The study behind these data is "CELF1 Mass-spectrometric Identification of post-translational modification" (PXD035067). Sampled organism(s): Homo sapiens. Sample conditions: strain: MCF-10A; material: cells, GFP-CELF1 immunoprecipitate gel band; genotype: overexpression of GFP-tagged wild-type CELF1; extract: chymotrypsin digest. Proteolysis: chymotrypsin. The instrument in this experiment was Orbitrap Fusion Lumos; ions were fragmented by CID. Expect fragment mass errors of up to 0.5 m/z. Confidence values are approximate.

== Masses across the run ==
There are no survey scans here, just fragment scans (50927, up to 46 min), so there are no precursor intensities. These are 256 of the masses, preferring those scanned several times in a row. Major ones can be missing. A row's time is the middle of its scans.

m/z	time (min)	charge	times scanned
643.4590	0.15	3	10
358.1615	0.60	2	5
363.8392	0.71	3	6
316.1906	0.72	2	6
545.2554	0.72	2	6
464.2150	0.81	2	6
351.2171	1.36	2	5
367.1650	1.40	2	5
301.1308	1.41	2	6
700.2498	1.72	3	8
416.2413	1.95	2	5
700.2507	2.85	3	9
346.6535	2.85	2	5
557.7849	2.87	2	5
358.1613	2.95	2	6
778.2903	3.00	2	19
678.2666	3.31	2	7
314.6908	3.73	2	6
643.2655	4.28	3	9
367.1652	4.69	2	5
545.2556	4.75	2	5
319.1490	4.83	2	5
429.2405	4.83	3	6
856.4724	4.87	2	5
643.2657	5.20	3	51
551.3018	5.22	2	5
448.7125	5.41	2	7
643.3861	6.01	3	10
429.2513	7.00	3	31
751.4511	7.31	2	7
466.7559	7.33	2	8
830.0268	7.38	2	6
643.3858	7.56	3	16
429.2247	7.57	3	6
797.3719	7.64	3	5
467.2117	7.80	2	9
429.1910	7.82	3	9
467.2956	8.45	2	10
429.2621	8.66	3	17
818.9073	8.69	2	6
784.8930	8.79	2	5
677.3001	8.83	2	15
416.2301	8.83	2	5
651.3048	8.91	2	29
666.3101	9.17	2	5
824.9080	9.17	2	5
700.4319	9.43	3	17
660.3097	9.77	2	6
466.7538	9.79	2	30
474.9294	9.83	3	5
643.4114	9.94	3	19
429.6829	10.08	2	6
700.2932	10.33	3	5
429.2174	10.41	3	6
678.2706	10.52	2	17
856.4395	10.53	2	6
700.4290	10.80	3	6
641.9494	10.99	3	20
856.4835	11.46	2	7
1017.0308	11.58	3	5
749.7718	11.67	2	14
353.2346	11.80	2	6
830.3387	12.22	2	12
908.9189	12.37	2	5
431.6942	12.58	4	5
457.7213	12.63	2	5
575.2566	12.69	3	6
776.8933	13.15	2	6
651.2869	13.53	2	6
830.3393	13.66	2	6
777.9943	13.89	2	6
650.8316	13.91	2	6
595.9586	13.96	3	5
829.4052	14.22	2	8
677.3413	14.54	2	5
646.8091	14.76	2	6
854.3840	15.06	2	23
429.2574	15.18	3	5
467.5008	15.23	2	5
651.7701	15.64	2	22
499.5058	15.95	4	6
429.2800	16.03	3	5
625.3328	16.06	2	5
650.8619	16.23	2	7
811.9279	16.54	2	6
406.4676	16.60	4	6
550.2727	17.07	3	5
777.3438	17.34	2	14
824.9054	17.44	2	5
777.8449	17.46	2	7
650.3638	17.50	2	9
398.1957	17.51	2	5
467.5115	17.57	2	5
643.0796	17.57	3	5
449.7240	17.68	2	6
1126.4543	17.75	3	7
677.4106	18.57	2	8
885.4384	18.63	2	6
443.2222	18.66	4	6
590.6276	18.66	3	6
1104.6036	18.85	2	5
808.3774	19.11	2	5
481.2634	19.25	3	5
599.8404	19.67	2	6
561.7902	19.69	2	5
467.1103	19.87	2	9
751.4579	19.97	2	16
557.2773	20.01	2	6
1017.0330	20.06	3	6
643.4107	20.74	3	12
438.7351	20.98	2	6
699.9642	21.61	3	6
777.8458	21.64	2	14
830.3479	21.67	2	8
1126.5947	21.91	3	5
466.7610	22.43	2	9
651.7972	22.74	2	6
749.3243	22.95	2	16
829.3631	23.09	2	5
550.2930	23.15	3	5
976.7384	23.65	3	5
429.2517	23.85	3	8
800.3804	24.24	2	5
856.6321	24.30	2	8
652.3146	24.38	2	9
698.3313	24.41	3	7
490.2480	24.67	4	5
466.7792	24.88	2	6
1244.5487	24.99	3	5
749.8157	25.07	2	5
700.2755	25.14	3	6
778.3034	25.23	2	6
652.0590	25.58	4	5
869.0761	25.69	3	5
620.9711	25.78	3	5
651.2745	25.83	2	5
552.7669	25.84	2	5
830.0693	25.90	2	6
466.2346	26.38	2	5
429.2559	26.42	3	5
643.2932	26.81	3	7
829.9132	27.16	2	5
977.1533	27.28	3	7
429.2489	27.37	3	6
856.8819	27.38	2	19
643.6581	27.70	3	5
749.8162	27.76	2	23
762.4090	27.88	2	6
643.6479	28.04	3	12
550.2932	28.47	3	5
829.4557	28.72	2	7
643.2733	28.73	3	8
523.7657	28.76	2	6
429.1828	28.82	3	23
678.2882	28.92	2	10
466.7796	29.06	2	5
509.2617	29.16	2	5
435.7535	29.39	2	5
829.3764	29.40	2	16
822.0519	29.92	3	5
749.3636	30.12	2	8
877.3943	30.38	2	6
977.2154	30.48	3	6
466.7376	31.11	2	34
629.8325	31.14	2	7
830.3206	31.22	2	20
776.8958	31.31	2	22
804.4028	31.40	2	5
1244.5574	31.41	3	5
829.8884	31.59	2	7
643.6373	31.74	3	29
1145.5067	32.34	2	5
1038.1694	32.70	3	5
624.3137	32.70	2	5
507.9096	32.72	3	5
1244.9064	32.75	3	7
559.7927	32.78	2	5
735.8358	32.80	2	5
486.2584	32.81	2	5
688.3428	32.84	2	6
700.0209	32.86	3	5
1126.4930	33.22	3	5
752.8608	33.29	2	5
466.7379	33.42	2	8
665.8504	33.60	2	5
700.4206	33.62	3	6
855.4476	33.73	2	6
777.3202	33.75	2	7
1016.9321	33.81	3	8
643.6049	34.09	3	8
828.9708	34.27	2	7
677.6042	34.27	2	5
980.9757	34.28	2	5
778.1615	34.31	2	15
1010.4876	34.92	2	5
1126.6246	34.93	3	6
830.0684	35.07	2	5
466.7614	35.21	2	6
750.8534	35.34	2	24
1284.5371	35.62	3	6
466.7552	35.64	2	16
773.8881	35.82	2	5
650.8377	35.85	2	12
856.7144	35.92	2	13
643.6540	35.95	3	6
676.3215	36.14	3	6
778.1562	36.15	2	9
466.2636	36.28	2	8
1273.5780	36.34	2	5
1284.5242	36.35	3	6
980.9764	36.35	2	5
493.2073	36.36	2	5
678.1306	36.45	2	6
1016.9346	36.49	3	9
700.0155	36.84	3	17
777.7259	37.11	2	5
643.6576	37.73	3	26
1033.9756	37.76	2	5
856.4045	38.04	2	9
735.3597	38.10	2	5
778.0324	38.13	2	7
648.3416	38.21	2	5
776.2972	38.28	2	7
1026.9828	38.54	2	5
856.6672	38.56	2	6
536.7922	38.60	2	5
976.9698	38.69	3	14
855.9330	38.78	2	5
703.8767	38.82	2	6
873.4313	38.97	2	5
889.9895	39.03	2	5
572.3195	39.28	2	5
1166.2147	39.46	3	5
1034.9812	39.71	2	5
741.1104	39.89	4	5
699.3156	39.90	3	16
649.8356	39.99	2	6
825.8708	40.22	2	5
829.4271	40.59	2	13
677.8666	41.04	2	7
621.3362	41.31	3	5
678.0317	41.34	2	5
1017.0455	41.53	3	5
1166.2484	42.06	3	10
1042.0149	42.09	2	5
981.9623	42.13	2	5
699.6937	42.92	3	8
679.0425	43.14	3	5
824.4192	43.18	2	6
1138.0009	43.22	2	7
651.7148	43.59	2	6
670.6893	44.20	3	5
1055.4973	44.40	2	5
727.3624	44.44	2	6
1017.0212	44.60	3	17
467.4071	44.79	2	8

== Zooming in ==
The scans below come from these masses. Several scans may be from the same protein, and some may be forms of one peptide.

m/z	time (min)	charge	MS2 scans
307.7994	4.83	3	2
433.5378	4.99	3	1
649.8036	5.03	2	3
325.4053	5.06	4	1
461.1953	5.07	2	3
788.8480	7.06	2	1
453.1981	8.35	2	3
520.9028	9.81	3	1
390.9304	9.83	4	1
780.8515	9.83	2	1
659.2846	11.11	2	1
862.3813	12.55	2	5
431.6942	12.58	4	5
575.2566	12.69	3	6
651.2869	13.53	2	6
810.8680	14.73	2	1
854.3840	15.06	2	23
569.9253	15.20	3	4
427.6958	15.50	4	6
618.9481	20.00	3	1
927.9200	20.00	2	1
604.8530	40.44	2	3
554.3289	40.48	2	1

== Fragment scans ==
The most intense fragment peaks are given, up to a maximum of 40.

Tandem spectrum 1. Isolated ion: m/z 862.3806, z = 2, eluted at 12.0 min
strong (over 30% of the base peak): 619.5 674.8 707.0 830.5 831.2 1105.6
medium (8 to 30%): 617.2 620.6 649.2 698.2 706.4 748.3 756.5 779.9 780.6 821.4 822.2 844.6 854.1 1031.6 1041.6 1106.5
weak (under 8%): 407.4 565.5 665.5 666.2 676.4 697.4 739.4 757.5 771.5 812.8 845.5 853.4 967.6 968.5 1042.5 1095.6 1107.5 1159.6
Assigned peaks: 565.5 y_4 | 821.4 y_6 | 1105.6 y_8 | 407.4 b_3 | 619.5 b_5 | 756.5 b_6 | 1031.6 b_8 | 1159.6 b_9 | 649.2 b_10^2 | 706.4 b_11^2 | 779.9 b_12^2 | 676.4 y_5-NH3 | 739.4 b_6-NH3 | 853.4 precursor-H2O^2 | 620.6 b_5 13C | 757.5 b_6 13C | 1106.5 y_8 13C
Hits:
#1 SRYPDHM[+15.9949]KQHDFF, almost certain, 99%

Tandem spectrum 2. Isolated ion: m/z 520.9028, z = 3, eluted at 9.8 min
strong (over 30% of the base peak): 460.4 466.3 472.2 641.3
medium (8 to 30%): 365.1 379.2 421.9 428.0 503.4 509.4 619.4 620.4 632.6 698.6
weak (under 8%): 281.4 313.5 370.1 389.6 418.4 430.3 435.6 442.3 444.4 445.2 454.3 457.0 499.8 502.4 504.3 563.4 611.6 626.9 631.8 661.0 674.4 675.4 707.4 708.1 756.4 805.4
Compared with scan 1, the neutral mass is about 163.06 Da lighter. The peaks in common include scan 1's b_5 and b_6. Shifted by that mass, divided by the ion's charge: that scan's b_12^2 to 698.6 (b_11^2 here).
Assigned peaks: 674.4 y_5 | 805.4 y_6 | 619.4 b_5 | 756.4 b_6 | 444.4 b_7^2 | 641.3 b_10^2 | 698.6 b_11^2 | 466.3 b_11^3 | 379.2 b_6^2 or a_3 | 620.4 b_5 13C | 675.4 y_5 13C
Hits:
#1 SRYPDHMKQHDF, almost certain, 99%

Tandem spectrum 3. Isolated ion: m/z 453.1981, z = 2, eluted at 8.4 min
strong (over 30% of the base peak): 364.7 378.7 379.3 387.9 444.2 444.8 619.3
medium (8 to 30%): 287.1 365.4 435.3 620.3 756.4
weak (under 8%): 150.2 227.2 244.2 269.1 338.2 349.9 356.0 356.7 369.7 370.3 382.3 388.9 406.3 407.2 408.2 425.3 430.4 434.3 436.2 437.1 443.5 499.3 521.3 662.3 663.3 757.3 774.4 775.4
Relative to scan 2, this peptide measures about 655.30 Da lighter. The peaks in common include scan 2's b_5 and b_6. Moved by the same mass: scan 2's y_6 to 150.2 (y_1 here).
Assigned peaks: 150.2 y_1 | 287.1 y_2 | 499.3 y_4 | 662.3 y_5 | 244.2 b_2 | 619.3 b_5 | 756.4 b_6 | 378.7 b_6^2 | 269.1 y_2-H2O | 227.2 b_2-NH3 | 379.3 a_3 | 444.2 precursor-H2O^2 | 620.3 b_5 13C | 663.3 y_5 13C | 757.3 b_6 13C
Hits:
#1 SRYPDHM, highly likely, 95%

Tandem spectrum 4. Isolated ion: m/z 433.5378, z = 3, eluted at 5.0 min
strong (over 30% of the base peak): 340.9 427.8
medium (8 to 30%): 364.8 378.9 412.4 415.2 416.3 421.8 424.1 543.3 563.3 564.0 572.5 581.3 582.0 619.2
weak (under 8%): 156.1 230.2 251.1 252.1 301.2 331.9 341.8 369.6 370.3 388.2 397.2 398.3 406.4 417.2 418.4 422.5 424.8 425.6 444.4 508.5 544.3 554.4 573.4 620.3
Relative to scan 2, this peptide measures about 262.09 Da lighter. Recurring here: scan 2's b_5 and b_7^2. Moved by the same mass: that scan's y_5 to 412.4 (y_3 here), y_6 to 543.3 (y_4 here).
Assigned peaks: 156.1 y_1 | 412.4 y_3 | 543.3 y_4 | 340.9 y_5^2 | 619.2 b_5 | 378.9 b_6^2 | 444.4 b_7^2 | 508.5 b_8^2 | 572.5 b_9^2 | 563.3 b_9-H2O^2 | 427.8 precursor-H2O^3 | 544.3 y_4 13C | 620.3 b_5 13C
Hits:
#1 SRYPDHMKQH, almost certain, 99%

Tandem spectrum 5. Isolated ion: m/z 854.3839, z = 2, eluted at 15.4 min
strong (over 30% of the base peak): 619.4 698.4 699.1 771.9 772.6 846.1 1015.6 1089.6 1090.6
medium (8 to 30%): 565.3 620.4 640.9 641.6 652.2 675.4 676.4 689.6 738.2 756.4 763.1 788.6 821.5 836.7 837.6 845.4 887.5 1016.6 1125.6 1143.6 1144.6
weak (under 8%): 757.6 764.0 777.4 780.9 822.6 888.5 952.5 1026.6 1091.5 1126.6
Relative to scan 1, the neutral mass is about 15.99 Da lighter. Shared peaks include scan 1's b_5, b_6, y_4 and y_6. Shifted by that mass, divided by the ion's charge: that scan's b_8 to 1015.6, b_9 to 1143.6, b_10^2 to 640.9, b_11^2 to 698.4, b_12^2 to 771.9.
Assigned peaks: 565.3 y_4 | 821.5 y_6 | 952.5 y_7 | 1089.6 y_8 | 619.4 b_5 | 756.4 b_6 | 887.5 b_7 | 1015.6 b_8 | 1143.6 b_9 | 640.9 b_10^2 | 698.4 b_11^2 | 771.9 b_12^2 | 675.4 y_5-H2O | 676.4 y_5-NH3 | 1125.6 b_9-H2O | 845.4 precursor-H2O^2 | 620.4 b_5 13C | 757.6 b_6 13C | 822.6 y_6 13C | 888.5 b_7 13C | 1016.6 b_8 13C | 1090.6 y_8 13C | 1144.6 b_9 13C
Hits:
#1 SRYPDHMKQHDFF, almost certain, 99%

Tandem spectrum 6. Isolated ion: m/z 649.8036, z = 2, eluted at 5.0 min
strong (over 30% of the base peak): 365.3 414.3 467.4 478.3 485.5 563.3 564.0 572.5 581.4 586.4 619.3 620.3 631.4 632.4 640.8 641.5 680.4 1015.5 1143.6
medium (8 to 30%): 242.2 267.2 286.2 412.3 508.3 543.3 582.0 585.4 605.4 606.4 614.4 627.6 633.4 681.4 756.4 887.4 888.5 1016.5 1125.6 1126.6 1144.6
The same neutral mass as scan 4, in a different charge state and at about the same time. Recurring here: scan 4's b_5, b_8^2, b_9^2, y_3 and y_4.
Assigned peaks: 412.3 y_3 | 543.3 y_4 | 680.4 y_5 | 619.3 b_5 | 756.4 b_6 | 887.4 b_7 | 1015.5 b_8 | 508.3 b_8^2 | 1143.6 b_9 | 572.5 b_9^2 | 267.2 y_2-NH3 | 1125.6 b_9-H2O | 640.8 precursor-H2O^2 | 620.3 b_5 13C | 681.4 y_5 13C | 888.5 b_7 13C | 1016.5 b_8 13C | 1126.6 b_9-H2O 13C | 1144.6 b_9 13C
Hits:
#1 SRYPDHMKQH, almost certain, 99%

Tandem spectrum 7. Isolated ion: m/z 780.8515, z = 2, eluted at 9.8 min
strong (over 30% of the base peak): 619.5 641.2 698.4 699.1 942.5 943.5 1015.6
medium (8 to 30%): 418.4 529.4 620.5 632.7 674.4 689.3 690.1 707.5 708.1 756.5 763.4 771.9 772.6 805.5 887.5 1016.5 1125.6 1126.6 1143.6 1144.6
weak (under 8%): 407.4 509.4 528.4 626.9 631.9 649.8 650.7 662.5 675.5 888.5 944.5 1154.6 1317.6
The same neutral mass as scan 2, at another charge and at about the same time. Recurring here: scan 2's b_5, b_6, b_10^2, b_11^2, y_5 and y_6.
Assigned peaks: 418.4 y_3 | 674.4 y_5 | 805.5 y_6 | 942.5 y_7 | 1154.6 y_9 | 1317.6 y_10 | 407.4 b_3 | 619.5 b_5 | 756.5 b_6 | 887.5 b_7 | 1015.6 b_8 | 1143.6 b_9 | 641.2 b_10^2 | 698.4 b_11^2 | 528.4 y_4-H2O | 1125.6 b_9-H2O | 631.9 b_10-H2O^2 | 529.4 y_8^2 or y_4-NH3 | 771.9 precursor-H2O^2 | 620.5 b_5 13C | 675.5 y_5 13C | 888.5 b_7 13C | 943.5 y_7 13C | 1016.5 b_8 13C | 1144.6 b_9 13C
Hits:
#1 SRYPDHMKQHDF, almost certain, 99%

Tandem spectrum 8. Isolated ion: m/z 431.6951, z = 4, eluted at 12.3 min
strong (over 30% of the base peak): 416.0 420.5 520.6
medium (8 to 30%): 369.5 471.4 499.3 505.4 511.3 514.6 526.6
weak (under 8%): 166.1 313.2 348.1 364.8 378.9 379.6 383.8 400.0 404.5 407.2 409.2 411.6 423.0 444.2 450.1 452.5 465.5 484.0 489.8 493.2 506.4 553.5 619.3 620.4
Against scan 4, the neutral mass is about 425.16 Da heavier. Recurring here: that scan's b_5 and b_6^2. Moved by the same mass, divided by the ion's charge: scan 4's y_5^2 to 553.5 (y_8^2 here).
Assigned peaks: 166.1 y_1 | 313.2 y_2 | 411.6 y_6^2 | 553.5 y_8^2 | 369.5 y_8^3 | 619.3 b_5 | 378.9 b_6^2 | 471.4 b_11^3 | 520.6 b_12^3 | 620.4 b_5 13C
Hits:
#1 SRYPDHM[+15.9949]KQHDFF, almost certain, 98%

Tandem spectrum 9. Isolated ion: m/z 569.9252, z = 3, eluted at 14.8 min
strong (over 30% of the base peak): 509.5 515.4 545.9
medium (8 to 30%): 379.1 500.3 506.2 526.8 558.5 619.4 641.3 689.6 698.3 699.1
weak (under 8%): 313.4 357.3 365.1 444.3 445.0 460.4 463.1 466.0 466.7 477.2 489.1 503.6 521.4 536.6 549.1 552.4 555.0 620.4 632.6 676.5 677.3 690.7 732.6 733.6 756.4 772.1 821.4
The same neutral mass as scan 5, in a different charge state. Shared peaks include scan 5's b_5, b_6, b_10^2, b_11^2, b_12^2 and y_6.
Assigned peaks: 821.4 y_6 | 619.4 b_5 | 756.4 b_6 | 444.3 b_7^2 | 641.3 b_10^2 | 698.3 b_11^2 | 772.1 b_12^2 | 689.6 b_11-H2O^2 | 379.1 b_6^2 or a_3 | 620.4 b_5 13C
Hits:
#1 SRYPDHMKQHDFF, almost certain, 99%

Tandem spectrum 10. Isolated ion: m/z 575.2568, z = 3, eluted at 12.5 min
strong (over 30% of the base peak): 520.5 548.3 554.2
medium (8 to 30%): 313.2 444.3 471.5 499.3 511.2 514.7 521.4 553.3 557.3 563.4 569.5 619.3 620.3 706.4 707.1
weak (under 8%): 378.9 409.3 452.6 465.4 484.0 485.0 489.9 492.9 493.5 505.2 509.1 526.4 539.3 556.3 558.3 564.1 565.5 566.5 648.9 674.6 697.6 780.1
Same neutral mass as scan 1, at another charge. The peaks in common include that scan's b_5, b_10^2, b_11^2, b_12^2 and y_4.
Assigned peaks: 313.2 y_2 | 565.5 y_4 | 485.0 y_7^2 | 553.3 y_8^2 | 619.3 b_5 | 378.9 b_6^2 | 648.9 b_10^2 | 706.4 b_11^2 | 471.5 b_11^3 | 780.1 b_12^2 | 520.5 b_12^3 | 569.5 precursor-H2O^3 | 620.3 b_5 13C
Hits:
#1 SRYPDHM[+15.9949]KQHDFF, almost certain, 98%

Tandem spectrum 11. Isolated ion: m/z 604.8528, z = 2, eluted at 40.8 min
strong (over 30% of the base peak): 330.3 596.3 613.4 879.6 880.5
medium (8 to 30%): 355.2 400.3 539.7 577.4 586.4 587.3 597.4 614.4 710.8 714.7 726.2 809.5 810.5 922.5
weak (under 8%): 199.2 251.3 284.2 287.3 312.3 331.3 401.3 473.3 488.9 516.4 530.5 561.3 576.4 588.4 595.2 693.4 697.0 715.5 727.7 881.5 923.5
Assigned peaks: 330.3 y_3 | 516.4 y_4 | 613.4 y_5 | 809.5 y_7 | 922.5 y_8 | 287.3 b_3 | 400.3 b_4 | 693.4 b_7 | 879.6 b_8 | 488.9 b_9^2 | 312.3 y_3-H2O | 401.3 b_4 13C | 614.4 y_5 13C | 810.5 y_7 13C | 880.5 b_8 13C | 923.5 y_8 13C
Hits:
#1 TGKLPVPWPTL, almost certain, 99%

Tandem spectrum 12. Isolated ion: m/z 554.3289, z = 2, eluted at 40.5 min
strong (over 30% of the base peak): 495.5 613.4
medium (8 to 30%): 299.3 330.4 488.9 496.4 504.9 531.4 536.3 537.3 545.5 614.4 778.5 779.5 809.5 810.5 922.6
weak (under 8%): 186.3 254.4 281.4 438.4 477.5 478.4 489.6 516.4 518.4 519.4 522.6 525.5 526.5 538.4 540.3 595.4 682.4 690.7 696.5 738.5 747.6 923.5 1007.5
Relative to scan 11, the neutral mass is about 101.05 Da lighter. The peaks in common include that scan's y_3, y_4, y_5, y_7 and y_8. Shifted by that mass: scan 11's b_3 to 186.3 (b_2 here), b_4 to 299.3 (b_3 here), b_8 to 778.5 (b_7 here).
Assigned peaks: 330.4 y_3 | 516.4 y_4 | 613.4 y_5 | 809.5 y_7 | 922.6 y_8 | 186.3 b_2 | 299.3 b_3 | 495.5 b_5 | 778.5 b_7 | 488.9 b_9^2 | 595.4 y_5-H2O | 281.4 b_3-H2O | 477.5 b_5-H2O | 545.5 precursor-H2O^2 | 496.4 b_5 13C | 614.4 y_5 13C | 779.5 b_7 13C | 810.5 y_7 13C | 923.5 y_8 13C
Hits:
#1 GKLPVPWPTL, almost certain, 99%

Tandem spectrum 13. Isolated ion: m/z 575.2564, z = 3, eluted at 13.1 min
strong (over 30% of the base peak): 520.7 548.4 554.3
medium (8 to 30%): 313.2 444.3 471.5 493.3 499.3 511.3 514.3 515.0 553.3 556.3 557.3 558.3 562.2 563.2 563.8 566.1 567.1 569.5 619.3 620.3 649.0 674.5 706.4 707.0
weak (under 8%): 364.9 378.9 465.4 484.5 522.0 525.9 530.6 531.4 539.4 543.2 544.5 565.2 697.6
Same neutral mass as scan 1, in a different charge state. The peaks in common include that scan's b_5, b_10^2, b_11^2 and y_4.
Assigned peaks: 313.2 y_2 | 565.2 y_4 | 553.3 y_8^2 | 619.3 b_5 | 378.9 b_6^2 | 649.0 b_10^2 | 706.4 b_11^2 | 520.7 b_12^3 | 569.5 precursor-H2O^3 | 620.3 b_5 13C
Hits:
#1 SRYPDHM[+15.9949]KQHDFF, highly likely, 85%

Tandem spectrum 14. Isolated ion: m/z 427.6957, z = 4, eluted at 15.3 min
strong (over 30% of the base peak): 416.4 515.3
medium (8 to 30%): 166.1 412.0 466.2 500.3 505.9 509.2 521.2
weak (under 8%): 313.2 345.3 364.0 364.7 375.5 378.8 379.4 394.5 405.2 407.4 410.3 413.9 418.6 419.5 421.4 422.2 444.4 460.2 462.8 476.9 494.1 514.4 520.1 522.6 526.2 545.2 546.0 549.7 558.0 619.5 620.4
Compared with scan 13, the neutral mass is about 15.99 Da lighter. The peaks in common include that scan's b_5, b_6^2 and y_2. Shifted by that mass, divided by the ion's charge: scan 13's b_12^3 to 515.3.
Assigned peaks: 166.1 y_1 | 313.2 y_2 | 407.4 b_3 | 619.5 b_5 | 378.8 b_6^2 | 466.2 b_11^3 | 515.3 b_12^3 | 410.3 y_3-H2O
Hits:
#1 SRYPDHMKQHDFF, almost certain, 99%

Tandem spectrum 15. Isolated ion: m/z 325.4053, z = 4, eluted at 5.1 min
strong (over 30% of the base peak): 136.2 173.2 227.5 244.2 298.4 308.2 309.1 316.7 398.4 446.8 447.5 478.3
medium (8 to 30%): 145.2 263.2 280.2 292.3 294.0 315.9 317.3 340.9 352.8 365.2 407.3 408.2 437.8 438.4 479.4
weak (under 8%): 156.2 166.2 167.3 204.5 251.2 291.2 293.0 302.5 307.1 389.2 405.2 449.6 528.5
Assigned peaks: 156.2 y_1 | 340.9 y_5^2 | 227.5 y_5^3 | 398.4 y_6^2 | 446.8 y_7^2 | 298.4 y_7^3 | 528.5 y_8^2 | 352.8 y_8^3 | 244.2 b_2 | 407.3 b_3 | 437.8 y_7-H2O^2 | 136.2 Imm-Y
Hits:
#1 SRYPDHMKQH, almost certain, 98%

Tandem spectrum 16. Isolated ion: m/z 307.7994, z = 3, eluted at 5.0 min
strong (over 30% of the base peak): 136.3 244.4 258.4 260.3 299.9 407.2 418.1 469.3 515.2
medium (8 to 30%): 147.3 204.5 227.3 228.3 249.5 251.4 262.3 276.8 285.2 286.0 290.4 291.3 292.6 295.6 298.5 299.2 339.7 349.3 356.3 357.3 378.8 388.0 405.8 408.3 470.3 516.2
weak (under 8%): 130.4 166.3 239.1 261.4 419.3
Against scan 3, the neutral mass is about 15.99 Da heavier. Shared peaks include scan 3's b_6^2. Shifted by that mass: scan 3's y_1 to 166.3, y_4 to 515.2.
Assigned peaks: 166.3 y_1 | 418.1 y_3 | 515.2 y_4 | 258.4 y_4^2 | 339.7 y_5^2 | 407.2 b_3 | 378.8 b_6^2 | 285.2 y_2-H2O | 136.3 Imm-Y | 408.3 b_3 13C | 419.3 y_3 13C | 516.2 y_4 13C
Hits:
#1 SRYPDHM[+15.9949], highly likely, 95%

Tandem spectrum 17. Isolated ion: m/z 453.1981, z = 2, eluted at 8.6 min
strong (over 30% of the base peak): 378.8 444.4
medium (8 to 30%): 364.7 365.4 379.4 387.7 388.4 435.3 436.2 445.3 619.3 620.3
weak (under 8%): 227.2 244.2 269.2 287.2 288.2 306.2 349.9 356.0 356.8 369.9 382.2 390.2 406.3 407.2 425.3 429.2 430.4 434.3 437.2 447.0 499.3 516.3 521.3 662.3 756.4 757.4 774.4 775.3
Same precursor as scan 3 and at about the same time. The peaks in common include that scan's b_2, b_5, b_6, b_6^2, y_2, y_4 and y_5.
Assigned peaks: 287.2 y_2 | 499.3 y_4 | 662.3 y_5 | 244.2 b_2 | 619.3 b_5 | 756.4 b_6 | 378.8 b_6^2 | 269.2 y_2-H2O | 227.2 b_2-NH3 | 390.2 b_3-NH3 | 379.4 a_3 | 444.4 precursor-H2O^2 | 620.3 b_5 13C | 757.4 b_6 13C
Hits:
#1 SRYPDHM, almost certain, 98%

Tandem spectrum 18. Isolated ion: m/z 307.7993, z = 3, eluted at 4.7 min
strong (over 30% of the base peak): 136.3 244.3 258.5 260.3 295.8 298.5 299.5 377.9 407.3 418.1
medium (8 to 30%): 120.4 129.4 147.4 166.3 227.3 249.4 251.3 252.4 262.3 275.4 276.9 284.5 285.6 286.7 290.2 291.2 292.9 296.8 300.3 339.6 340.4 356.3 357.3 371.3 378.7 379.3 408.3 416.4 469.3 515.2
The same precursor as scan 16 and at about the same time. Recurring here: that scan's b_3, y_3, y_4, y_4^2 and y_5^2.
Assigned peaks: 418.1 y_3 | 515.2 y_4 | 258.5 y_4^2 | 339.6 y_5^2 | 407.3 b_3 | 136.3 Imm-Y | 408.3 b_3 13C
Hits:
#1 SRYPDHM[+15.9949], highly likely, 90%

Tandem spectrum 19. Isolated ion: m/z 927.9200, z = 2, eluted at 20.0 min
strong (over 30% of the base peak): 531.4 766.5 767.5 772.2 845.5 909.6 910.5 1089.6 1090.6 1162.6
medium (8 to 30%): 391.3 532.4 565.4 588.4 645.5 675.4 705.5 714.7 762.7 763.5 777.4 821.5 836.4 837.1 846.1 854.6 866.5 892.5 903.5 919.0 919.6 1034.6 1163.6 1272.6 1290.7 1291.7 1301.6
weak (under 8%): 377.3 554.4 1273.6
Relative to scan 9, this peptide measures about 147.07 Da heavier. Recurring here: scan 9's y_6. Shifted by that mass, divided by the ion's charge: that scan's b_5 to 766.5 (b_6 here), b_6 to 903.5 (b_7 here), b_11^2 to 772.2 (b_12^2 here).
Assigned peaks: 565.4 y_4 | 821.5 y_6 | 1089.6 y_8 | 1301.6 y_10 | 854.6 y_13^2 | 391.3 b_3 | 554.4 b_4 | 766.5 b_6 | 903.5 b_7 | 1034.6 b_8 | 1162.6 b_9 | 1290.7 b_10 | 772.2 b_12^2 | 675.4 y_5-H2O | 1272.6 b_10-H2O | 845.5 b_13^2 or y_13-H2O^2 | 919.0 precursor-H2O^2 | 767.5 b_6 13C | 1090.6 y_8 13C | 1163.6 b_9 13C | 1291.7 b_10 13C
Hits:
#1 FSRYPDHMKQHDFF, almost certain, 99%

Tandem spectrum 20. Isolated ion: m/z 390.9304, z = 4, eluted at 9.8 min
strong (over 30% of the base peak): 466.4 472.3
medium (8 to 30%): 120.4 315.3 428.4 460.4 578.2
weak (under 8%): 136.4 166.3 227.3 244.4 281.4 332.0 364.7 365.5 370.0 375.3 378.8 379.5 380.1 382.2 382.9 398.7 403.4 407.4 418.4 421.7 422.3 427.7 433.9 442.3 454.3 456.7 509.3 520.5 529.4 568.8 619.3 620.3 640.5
Compared with scan 14, this peptide measures about 147.06 Da lighter. Shared peaks include scan 14's b_3, b_5, b_6^2, b_11^3 and y_1.
Assigned peaks: 166.3 y_1 | 281.4 y_2 | 403.4 y_6^2 | 315.3 y_7^3 | 578.2 y_9^2 | 244.4 b_2 | 407.4 b_3 | 619.3 b_5 | 378.8 b_6^2 | 466.4 b_11^3 | 227.3 b_2-NH3 | 120.4 Imm-F | 620.3 b_5 13C
Hits:
#1 SRYPDHMKQHDF, almost certain, 98%

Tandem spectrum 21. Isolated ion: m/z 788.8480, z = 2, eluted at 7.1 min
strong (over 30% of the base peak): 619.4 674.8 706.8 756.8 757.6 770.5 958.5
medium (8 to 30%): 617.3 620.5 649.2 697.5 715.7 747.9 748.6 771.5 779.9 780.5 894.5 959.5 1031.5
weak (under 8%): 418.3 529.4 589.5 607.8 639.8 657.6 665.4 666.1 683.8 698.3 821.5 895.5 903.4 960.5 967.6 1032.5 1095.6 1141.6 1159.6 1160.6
Relative to scan 7, the neutral mass is about 15.99 Da heavier. Shared peaks include that scan's b_5, y_3 and y_5. Moved by the same mass, divided by the ion's charge: that scan's b_7 to 903.4, b_8 to 1031.5, b_9 to 1159.6, b_10^2 to 649.2, b_11^2 to 706.8.
Assigned peaks: 418.3 y_3 | 674.8 y_5 | 821.5 y_6 | 958.5 y_7 | 619.4 b_5 | 903.4 b_7 | 1031.5 b_8 | 1159.6 b_9 | 649.2 b_10^2 | 706.8 b_11^2 | 529.4 y_4-NH3 | 1141.6 b_9-H2O | 779.9 precursor-H2O^2 | 620.5 b_5 13C | 959.5 y_7 13C | 1032.5 b_8 13C | 1160.6 b_9 13C
Hits:
#1 SRYPDHM[+15.9949]KQHDF, almost certain, 99%

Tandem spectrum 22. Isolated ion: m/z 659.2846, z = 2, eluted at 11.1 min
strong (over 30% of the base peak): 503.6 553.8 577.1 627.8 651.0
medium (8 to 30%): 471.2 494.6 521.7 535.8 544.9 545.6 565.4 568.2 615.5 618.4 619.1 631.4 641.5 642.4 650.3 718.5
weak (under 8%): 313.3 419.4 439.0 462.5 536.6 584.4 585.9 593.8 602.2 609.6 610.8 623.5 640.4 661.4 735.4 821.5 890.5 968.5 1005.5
Against scan 1, the neutral mass is about 406.19 Da lighter. Recurring here: scan 1's y_4 and y_6. Shifted by that mass, divided by the ion's charge: scan 1's b_11^2 to 503.6 (b_8^2 here), b_12^2 to 577.1 (b_9^2 here).
Assigned peaks: 313.3 y_2 | 565.4 y_4 | 821.5 y_6 | 968.5 y_7 | 890.5 b_7 | 1005.5 b_8 | 503.6 b_8^2 | 577.1 b_9^2 | 735.4 b_6-H2O | 650.3 precursor-H2O^2
Hits:
#1 PDHM[+15.9949]KQHDFF, almost certain, 99%

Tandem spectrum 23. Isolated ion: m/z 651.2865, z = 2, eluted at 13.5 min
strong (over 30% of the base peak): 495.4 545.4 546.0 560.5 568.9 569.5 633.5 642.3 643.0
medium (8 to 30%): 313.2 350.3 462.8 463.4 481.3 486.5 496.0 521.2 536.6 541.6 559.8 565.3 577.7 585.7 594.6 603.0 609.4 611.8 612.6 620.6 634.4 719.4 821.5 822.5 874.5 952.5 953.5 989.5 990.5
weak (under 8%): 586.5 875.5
Against scan 22, the neutral mass is about 16.00 Da lighter. The peaks in common include that scan's y_2, y_4 and y_6. Shifted by that mass, divided by the ion's charge: scan 22's b_7 to 874.5, b_8 to 989.5, b_8^2 to 495.4, b_9^2 to 568.9, y_7 to 952.5.
Assigned peaks: 313.2 y_2 | 565.3 y_4 | 821.5 y_6 | 952.5 y_7 | 545.4 y_8^2 | 603.0 y_9^2 | 350.3 b_3 | 481.3 b_4 | 609.4 b_5 | 874.5 b_7 | 989.5 b_8 | 495.4 b_8^2 | 568.9 b_9^2 | 719.4 b_6-H2O | 642.3 precursor-H2O^2 | 822.5 y_6 13C | 875.5 b_7 13C | 953.5 y_7 13C | 990.5 b_8 13C
Hits:
#1 PDHMKQHDFF, almost certain, 99%

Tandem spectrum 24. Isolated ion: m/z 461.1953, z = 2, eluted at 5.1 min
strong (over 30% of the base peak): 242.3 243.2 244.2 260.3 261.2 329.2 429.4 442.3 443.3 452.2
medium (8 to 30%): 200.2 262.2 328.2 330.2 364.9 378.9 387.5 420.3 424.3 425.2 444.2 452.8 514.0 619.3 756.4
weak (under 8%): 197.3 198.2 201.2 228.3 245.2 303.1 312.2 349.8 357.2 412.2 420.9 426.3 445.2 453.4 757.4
Compared with scan 3, the neutral mass is about 15.99 Da heavier. Recurring here: scan 3's b_5, b_6 and b_6^2. Shifted by that mass: scan 3's y_2 to 303.1.
Assigned peaks: 303.1 y_2 | 619.3 b_5 | 756.4 b_6 | 378.9 b_6^2 | 452.2 precursor-H2O^2 | 757.4 b_6 13C
Hits:
#1 SRYPDHM[+15.9949], highly likely, 85%

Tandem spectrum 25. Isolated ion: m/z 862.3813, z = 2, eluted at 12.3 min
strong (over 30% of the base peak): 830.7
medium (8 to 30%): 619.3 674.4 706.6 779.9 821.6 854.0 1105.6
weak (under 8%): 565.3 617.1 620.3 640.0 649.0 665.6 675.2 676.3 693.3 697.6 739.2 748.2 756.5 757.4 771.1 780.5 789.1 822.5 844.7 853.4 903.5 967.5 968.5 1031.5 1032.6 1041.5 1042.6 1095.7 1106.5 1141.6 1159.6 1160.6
Same neutral mass as scan 10, in a different charge state and at about the same time. Shared peaks include scan 10's b_5, b_11^2, b_12^2 and y_4.
Assigned peaks: 565.3 y_4 | 693.3 y_5 | 821.6 y_6 | 968.5 y_7 | 1105.6 y_8 | 619.3 b_5 | 756.5 b_6 | 903.5 b_7 | 1031.5 b_8 | 1159.6 b_9 | 706.6 b_11^2 | 779.9 b_12^2 | 853.4 precursor-H2O^2 | 620.3 b_5 13C | 757.4 b_6 13C | 822.5 y_6 13C | 1032.6 b_8 13C | 1106.5 y_8 13C | 1160.6 b_9 13C
Hits:
#1 SRYPDHM[+15.9949]KQHDFF, almost certain, 99%

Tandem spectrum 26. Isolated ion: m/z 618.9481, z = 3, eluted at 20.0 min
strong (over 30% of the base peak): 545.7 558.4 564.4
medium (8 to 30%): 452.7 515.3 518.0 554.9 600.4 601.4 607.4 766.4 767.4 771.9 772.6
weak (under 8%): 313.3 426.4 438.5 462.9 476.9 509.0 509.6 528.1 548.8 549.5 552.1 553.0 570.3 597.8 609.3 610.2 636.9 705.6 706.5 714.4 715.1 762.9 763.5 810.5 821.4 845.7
Same neutral mass as scan 19, in a different charge state and at about the same time. Shared peaks include that scan's b_6, b_12^2 and y_6.
Assigned peaks: 313.3 y_2 | 821.4 y_6 | 545.7 y_8^2 | 766.4 b_6 | 452.7 b_7^2 | 518.0 b_8^2 | 714.4 b_11^2 | 771.9 b_12^2 | 515.3 b_12^3 | 767.4 b_6 13C
Hits:
#1 FSRYPDHMKQHDFF, almost certain, 99%

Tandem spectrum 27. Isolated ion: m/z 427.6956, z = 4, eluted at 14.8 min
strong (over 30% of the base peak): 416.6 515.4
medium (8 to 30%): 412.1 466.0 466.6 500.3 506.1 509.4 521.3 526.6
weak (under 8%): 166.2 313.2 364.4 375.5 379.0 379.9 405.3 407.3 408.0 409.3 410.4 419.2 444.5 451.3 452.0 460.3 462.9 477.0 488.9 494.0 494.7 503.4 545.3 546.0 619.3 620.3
The same precursor as scan 14. Shared peaks include scan 14's b_5, b_6^2, b_11^3, b_12^3, y_1 and y_2.
Assigned peaks: 166.2 y_1 | 313.2 y_2 | 619.3 b_5 | 379.0 b_6^2 | 466.0 b_11^3 | 515.4 b_12^3 | 620.3 b_5 13C
Hits:
#1 SRYPDHMKQHDFF, almost certain, 99%

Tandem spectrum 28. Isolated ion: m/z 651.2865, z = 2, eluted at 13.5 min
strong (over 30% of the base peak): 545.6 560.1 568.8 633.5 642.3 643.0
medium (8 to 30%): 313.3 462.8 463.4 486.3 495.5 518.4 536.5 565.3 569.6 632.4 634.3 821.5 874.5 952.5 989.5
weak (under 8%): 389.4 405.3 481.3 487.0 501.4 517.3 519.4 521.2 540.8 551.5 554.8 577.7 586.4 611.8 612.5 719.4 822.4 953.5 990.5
Same precursor as scan 23 and at about the same time. Recurring here: scan 23's b_8, b_8^2, b_9^2, y_2, y_4, y_6, y_7 and y_8^2.
Assigned peaks: 313.3 y_2 | 565.3 y_4 | 821.5 y_6 | 952.5 y_7 | 545.6 y_8^2 | 481.3 b_4 | 874.5 b_7 | 989.5 b_8 | 495.5 b_8^2 | 568.8 b_9^2 | 536.5 y_8-H2O^2 | 719.4 b_6-H2O | 642.3 precursor-H2O^2 | 822.4 y_6 13C | 953.5 y_7 13C | 990.5 b_8 13C
Hits:
#1 PDHMKQHDFF, almost certain, 99%

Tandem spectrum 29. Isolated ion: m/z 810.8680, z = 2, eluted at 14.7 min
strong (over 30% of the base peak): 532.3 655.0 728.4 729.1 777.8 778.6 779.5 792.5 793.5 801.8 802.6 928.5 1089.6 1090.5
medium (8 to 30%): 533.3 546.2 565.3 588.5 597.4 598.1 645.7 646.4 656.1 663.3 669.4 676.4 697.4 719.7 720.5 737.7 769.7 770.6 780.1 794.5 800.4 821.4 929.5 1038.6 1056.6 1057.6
Relative to scan 5, the neutral mass is about 87.03 Da lighter. Recurring here: scan 5's y_4, y_6 and y_8. Shifted by that mass: that scan's b_5 to 532.3 (b_4 here), b_6 to 669.4 (b_5 here), b_7 to 800.4 (b_6 here), b_8 to 928.5 (b_7 here), b_9 to 1056.6 (b_8 here).
Assigned peaks: 565.3 y_4 | 821.4 y_6 | 1089.6 y_8 | 532.3 b_4 | 669.4 b_5 | 800.4 b_6 | 928.5 b_7 | 1056.6 b_8 | 655.0 b_10^2 | 728.4 b_11^2 | 676.4 y_5-NH3 | 1038.6 b_8-H2O | 801.8 precursor-H2O^2 | 533.3 b_4 13C | 929.5 b_7 13C | 1057.6 b_8 13C | 1090.5 y_8 13C
Hits:
#1 RYPDHMKQHDFF, almost certain, 99%

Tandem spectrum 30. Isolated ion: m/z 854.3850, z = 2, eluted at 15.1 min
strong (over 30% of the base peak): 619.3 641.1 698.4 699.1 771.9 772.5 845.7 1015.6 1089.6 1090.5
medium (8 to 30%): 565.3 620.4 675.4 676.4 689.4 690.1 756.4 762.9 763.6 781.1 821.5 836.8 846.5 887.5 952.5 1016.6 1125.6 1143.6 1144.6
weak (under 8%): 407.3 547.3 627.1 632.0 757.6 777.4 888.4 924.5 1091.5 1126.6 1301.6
The same neutral mass as scan 9, at another charge and at about the same time. Shared peaks include that scan's b_5, b_6, b_10^2, b_11^2, b_12^2 and y_6.
Assigned peaks: 565.3 y_4 | 821.5 y_6 | 952.5 y_7 | 1089.6 y_8 | 1301.6 y_10 | 407.3 b_3 | 619.3 b_5 | 756.4 b_6 | 887.5 b_7 | 1015.6 b_8 | 1143.6 b_9 | 641.1 b_10^2 | 698.4 b_11^2 | 771.9 b_12^2 | 547.3 y_4-H2O | 675.4 y_5-H2O | 676.4 y_5-NH3 | 1125.6 b_9-H2O | 632.0 b_10-H2O^2 | 845.7 precursor-H2O^2 | 620.4 b_5 13C | 757.6 b_6 13C | 888.4 b_7 13C | 1016.6 b_8 13C | 1090.5 y_8 13C | 1144.6 b_9 13C
Hits:
#1 SRYPDHMKQHDFF, almost certain, 99%

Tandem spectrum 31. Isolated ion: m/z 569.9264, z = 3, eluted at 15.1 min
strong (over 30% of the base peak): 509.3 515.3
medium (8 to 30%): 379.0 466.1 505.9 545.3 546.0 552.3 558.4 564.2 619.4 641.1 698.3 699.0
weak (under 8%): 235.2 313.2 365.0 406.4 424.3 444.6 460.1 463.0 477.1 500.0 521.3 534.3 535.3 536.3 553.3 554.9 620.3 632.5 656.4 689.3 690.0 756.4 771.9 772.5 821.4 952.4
The same neutral mass as scan 30, in a different charge state and at about the same time. Shared peaks include that scan's b_5, b_6, b_10^2, b_11^2, b_12^2, y_6 and y_7.
Assigned peaks: 313.2 y_2 | 821.4 y_6 | 952.4 y_7 | 545.3 y_8^2 | 619.4 b_5 | 756.4 b_6 | 379.0 b_6^2 | 641.1 b_10^2 | 698.3 b_11^2 | 466.1 b_11^3 | 771.9 b_12^2 | 515.3 b_12^3 | 564.2 precursor-H2O^3 | 620.3 b_5 13C
Hits:
#1 SRYPDHMKQHDFF, almost certain, 99%

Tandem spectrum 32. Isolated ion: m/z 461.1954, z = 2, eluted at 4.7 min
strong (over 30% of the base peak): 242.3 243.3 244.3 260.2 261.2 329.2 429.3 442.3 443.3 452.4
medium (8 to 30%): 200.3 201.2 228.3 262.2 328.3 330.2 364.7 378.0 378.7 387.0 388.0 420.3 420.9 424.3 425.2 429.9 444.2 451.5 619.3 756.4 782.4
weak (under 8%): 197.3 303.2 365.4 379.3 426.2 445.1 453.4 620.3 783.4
Same precursor as scan 24 and at about the same time. Recurring here: scan 24's b_5, b_6, b_6^2 and y_2.
Assigned peaks: 303.2 y_2 | 619.3 b_5 | 756.4 b_6 | 378.7 b_6^2 | 379.3 a_3 | 452.4 precursor-H2O^2 | 620.3 b_5 13C
Hits:
#1 SRYPDHM[+15.9949], highly likely, 90%

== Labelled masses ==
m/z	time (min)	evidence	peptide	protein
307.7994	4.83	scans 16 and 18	SRYPDHM[+15.9949]	GFP
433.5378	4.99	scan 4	SRYPDHMKQH	GFP
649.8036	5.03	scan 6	SRYPDHMKQH	GFP
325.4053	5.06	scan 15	SRYPDHMKQH	GFP
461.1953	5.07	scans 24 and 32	SRYPDHM[+15.9949]	GFP
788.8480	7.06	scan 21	SRYPDHM[+15.9949]KQHDF	GFP
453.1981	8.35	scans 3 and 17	SRYPDHM	GFP
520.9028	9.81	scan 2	SRYPDHMKQHDF	GFP
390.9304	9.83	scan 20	SRYPDHMKQHDF	GFP
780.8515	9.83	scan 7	SRYPDHMKQHDF	GFP
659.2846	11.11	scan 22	PDHM[+15.9949]KQHDFF	GFP
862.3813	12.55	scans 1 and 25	SRYPDHM[+15.9949]KQHDFF	GFP
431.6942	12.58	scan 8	SRYPDHM[+15.9949]KQHDFF	GFP
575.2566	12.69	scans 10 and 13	SRYPDHM[+15.9949]KQHDFF	GFP
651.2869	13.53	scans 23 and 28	PDHMKQHDFF	GFP
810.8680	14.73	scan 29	RYPDHMKQHDFF	GFP
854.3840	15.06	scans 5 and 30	SRYPDHMKQHDFF	GFP
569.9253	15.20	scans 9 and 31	SRYPDHMKQHDFF	GFP
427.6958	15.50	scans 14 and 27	SRYPDHMKQHDFF	GFP
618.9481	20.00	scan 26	FSRYPDHMKQHDFF	GFP
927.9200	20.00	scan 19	FSRYPDHMKQHDFF	GFP
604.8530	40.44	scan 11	TGKLPVPWPTL	GFP
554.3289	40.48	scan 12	GKLPVPWPTL	GFP

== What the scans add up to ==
- Scans 1, 2, 3, 4, 5, 6, 7, 8, 9, 10, 11, 12, 13, 14, 15, 16, 17, 18, 19, 20, 21, 22, 23, 24, 25, 26, 27, 28, 29, 30, 31 and 32: 9 peptides of Green fluorescent protein (GFP, P42212, Aequorea victoria). These scans cover residues 50-60 and 71-84 of its 238 residues.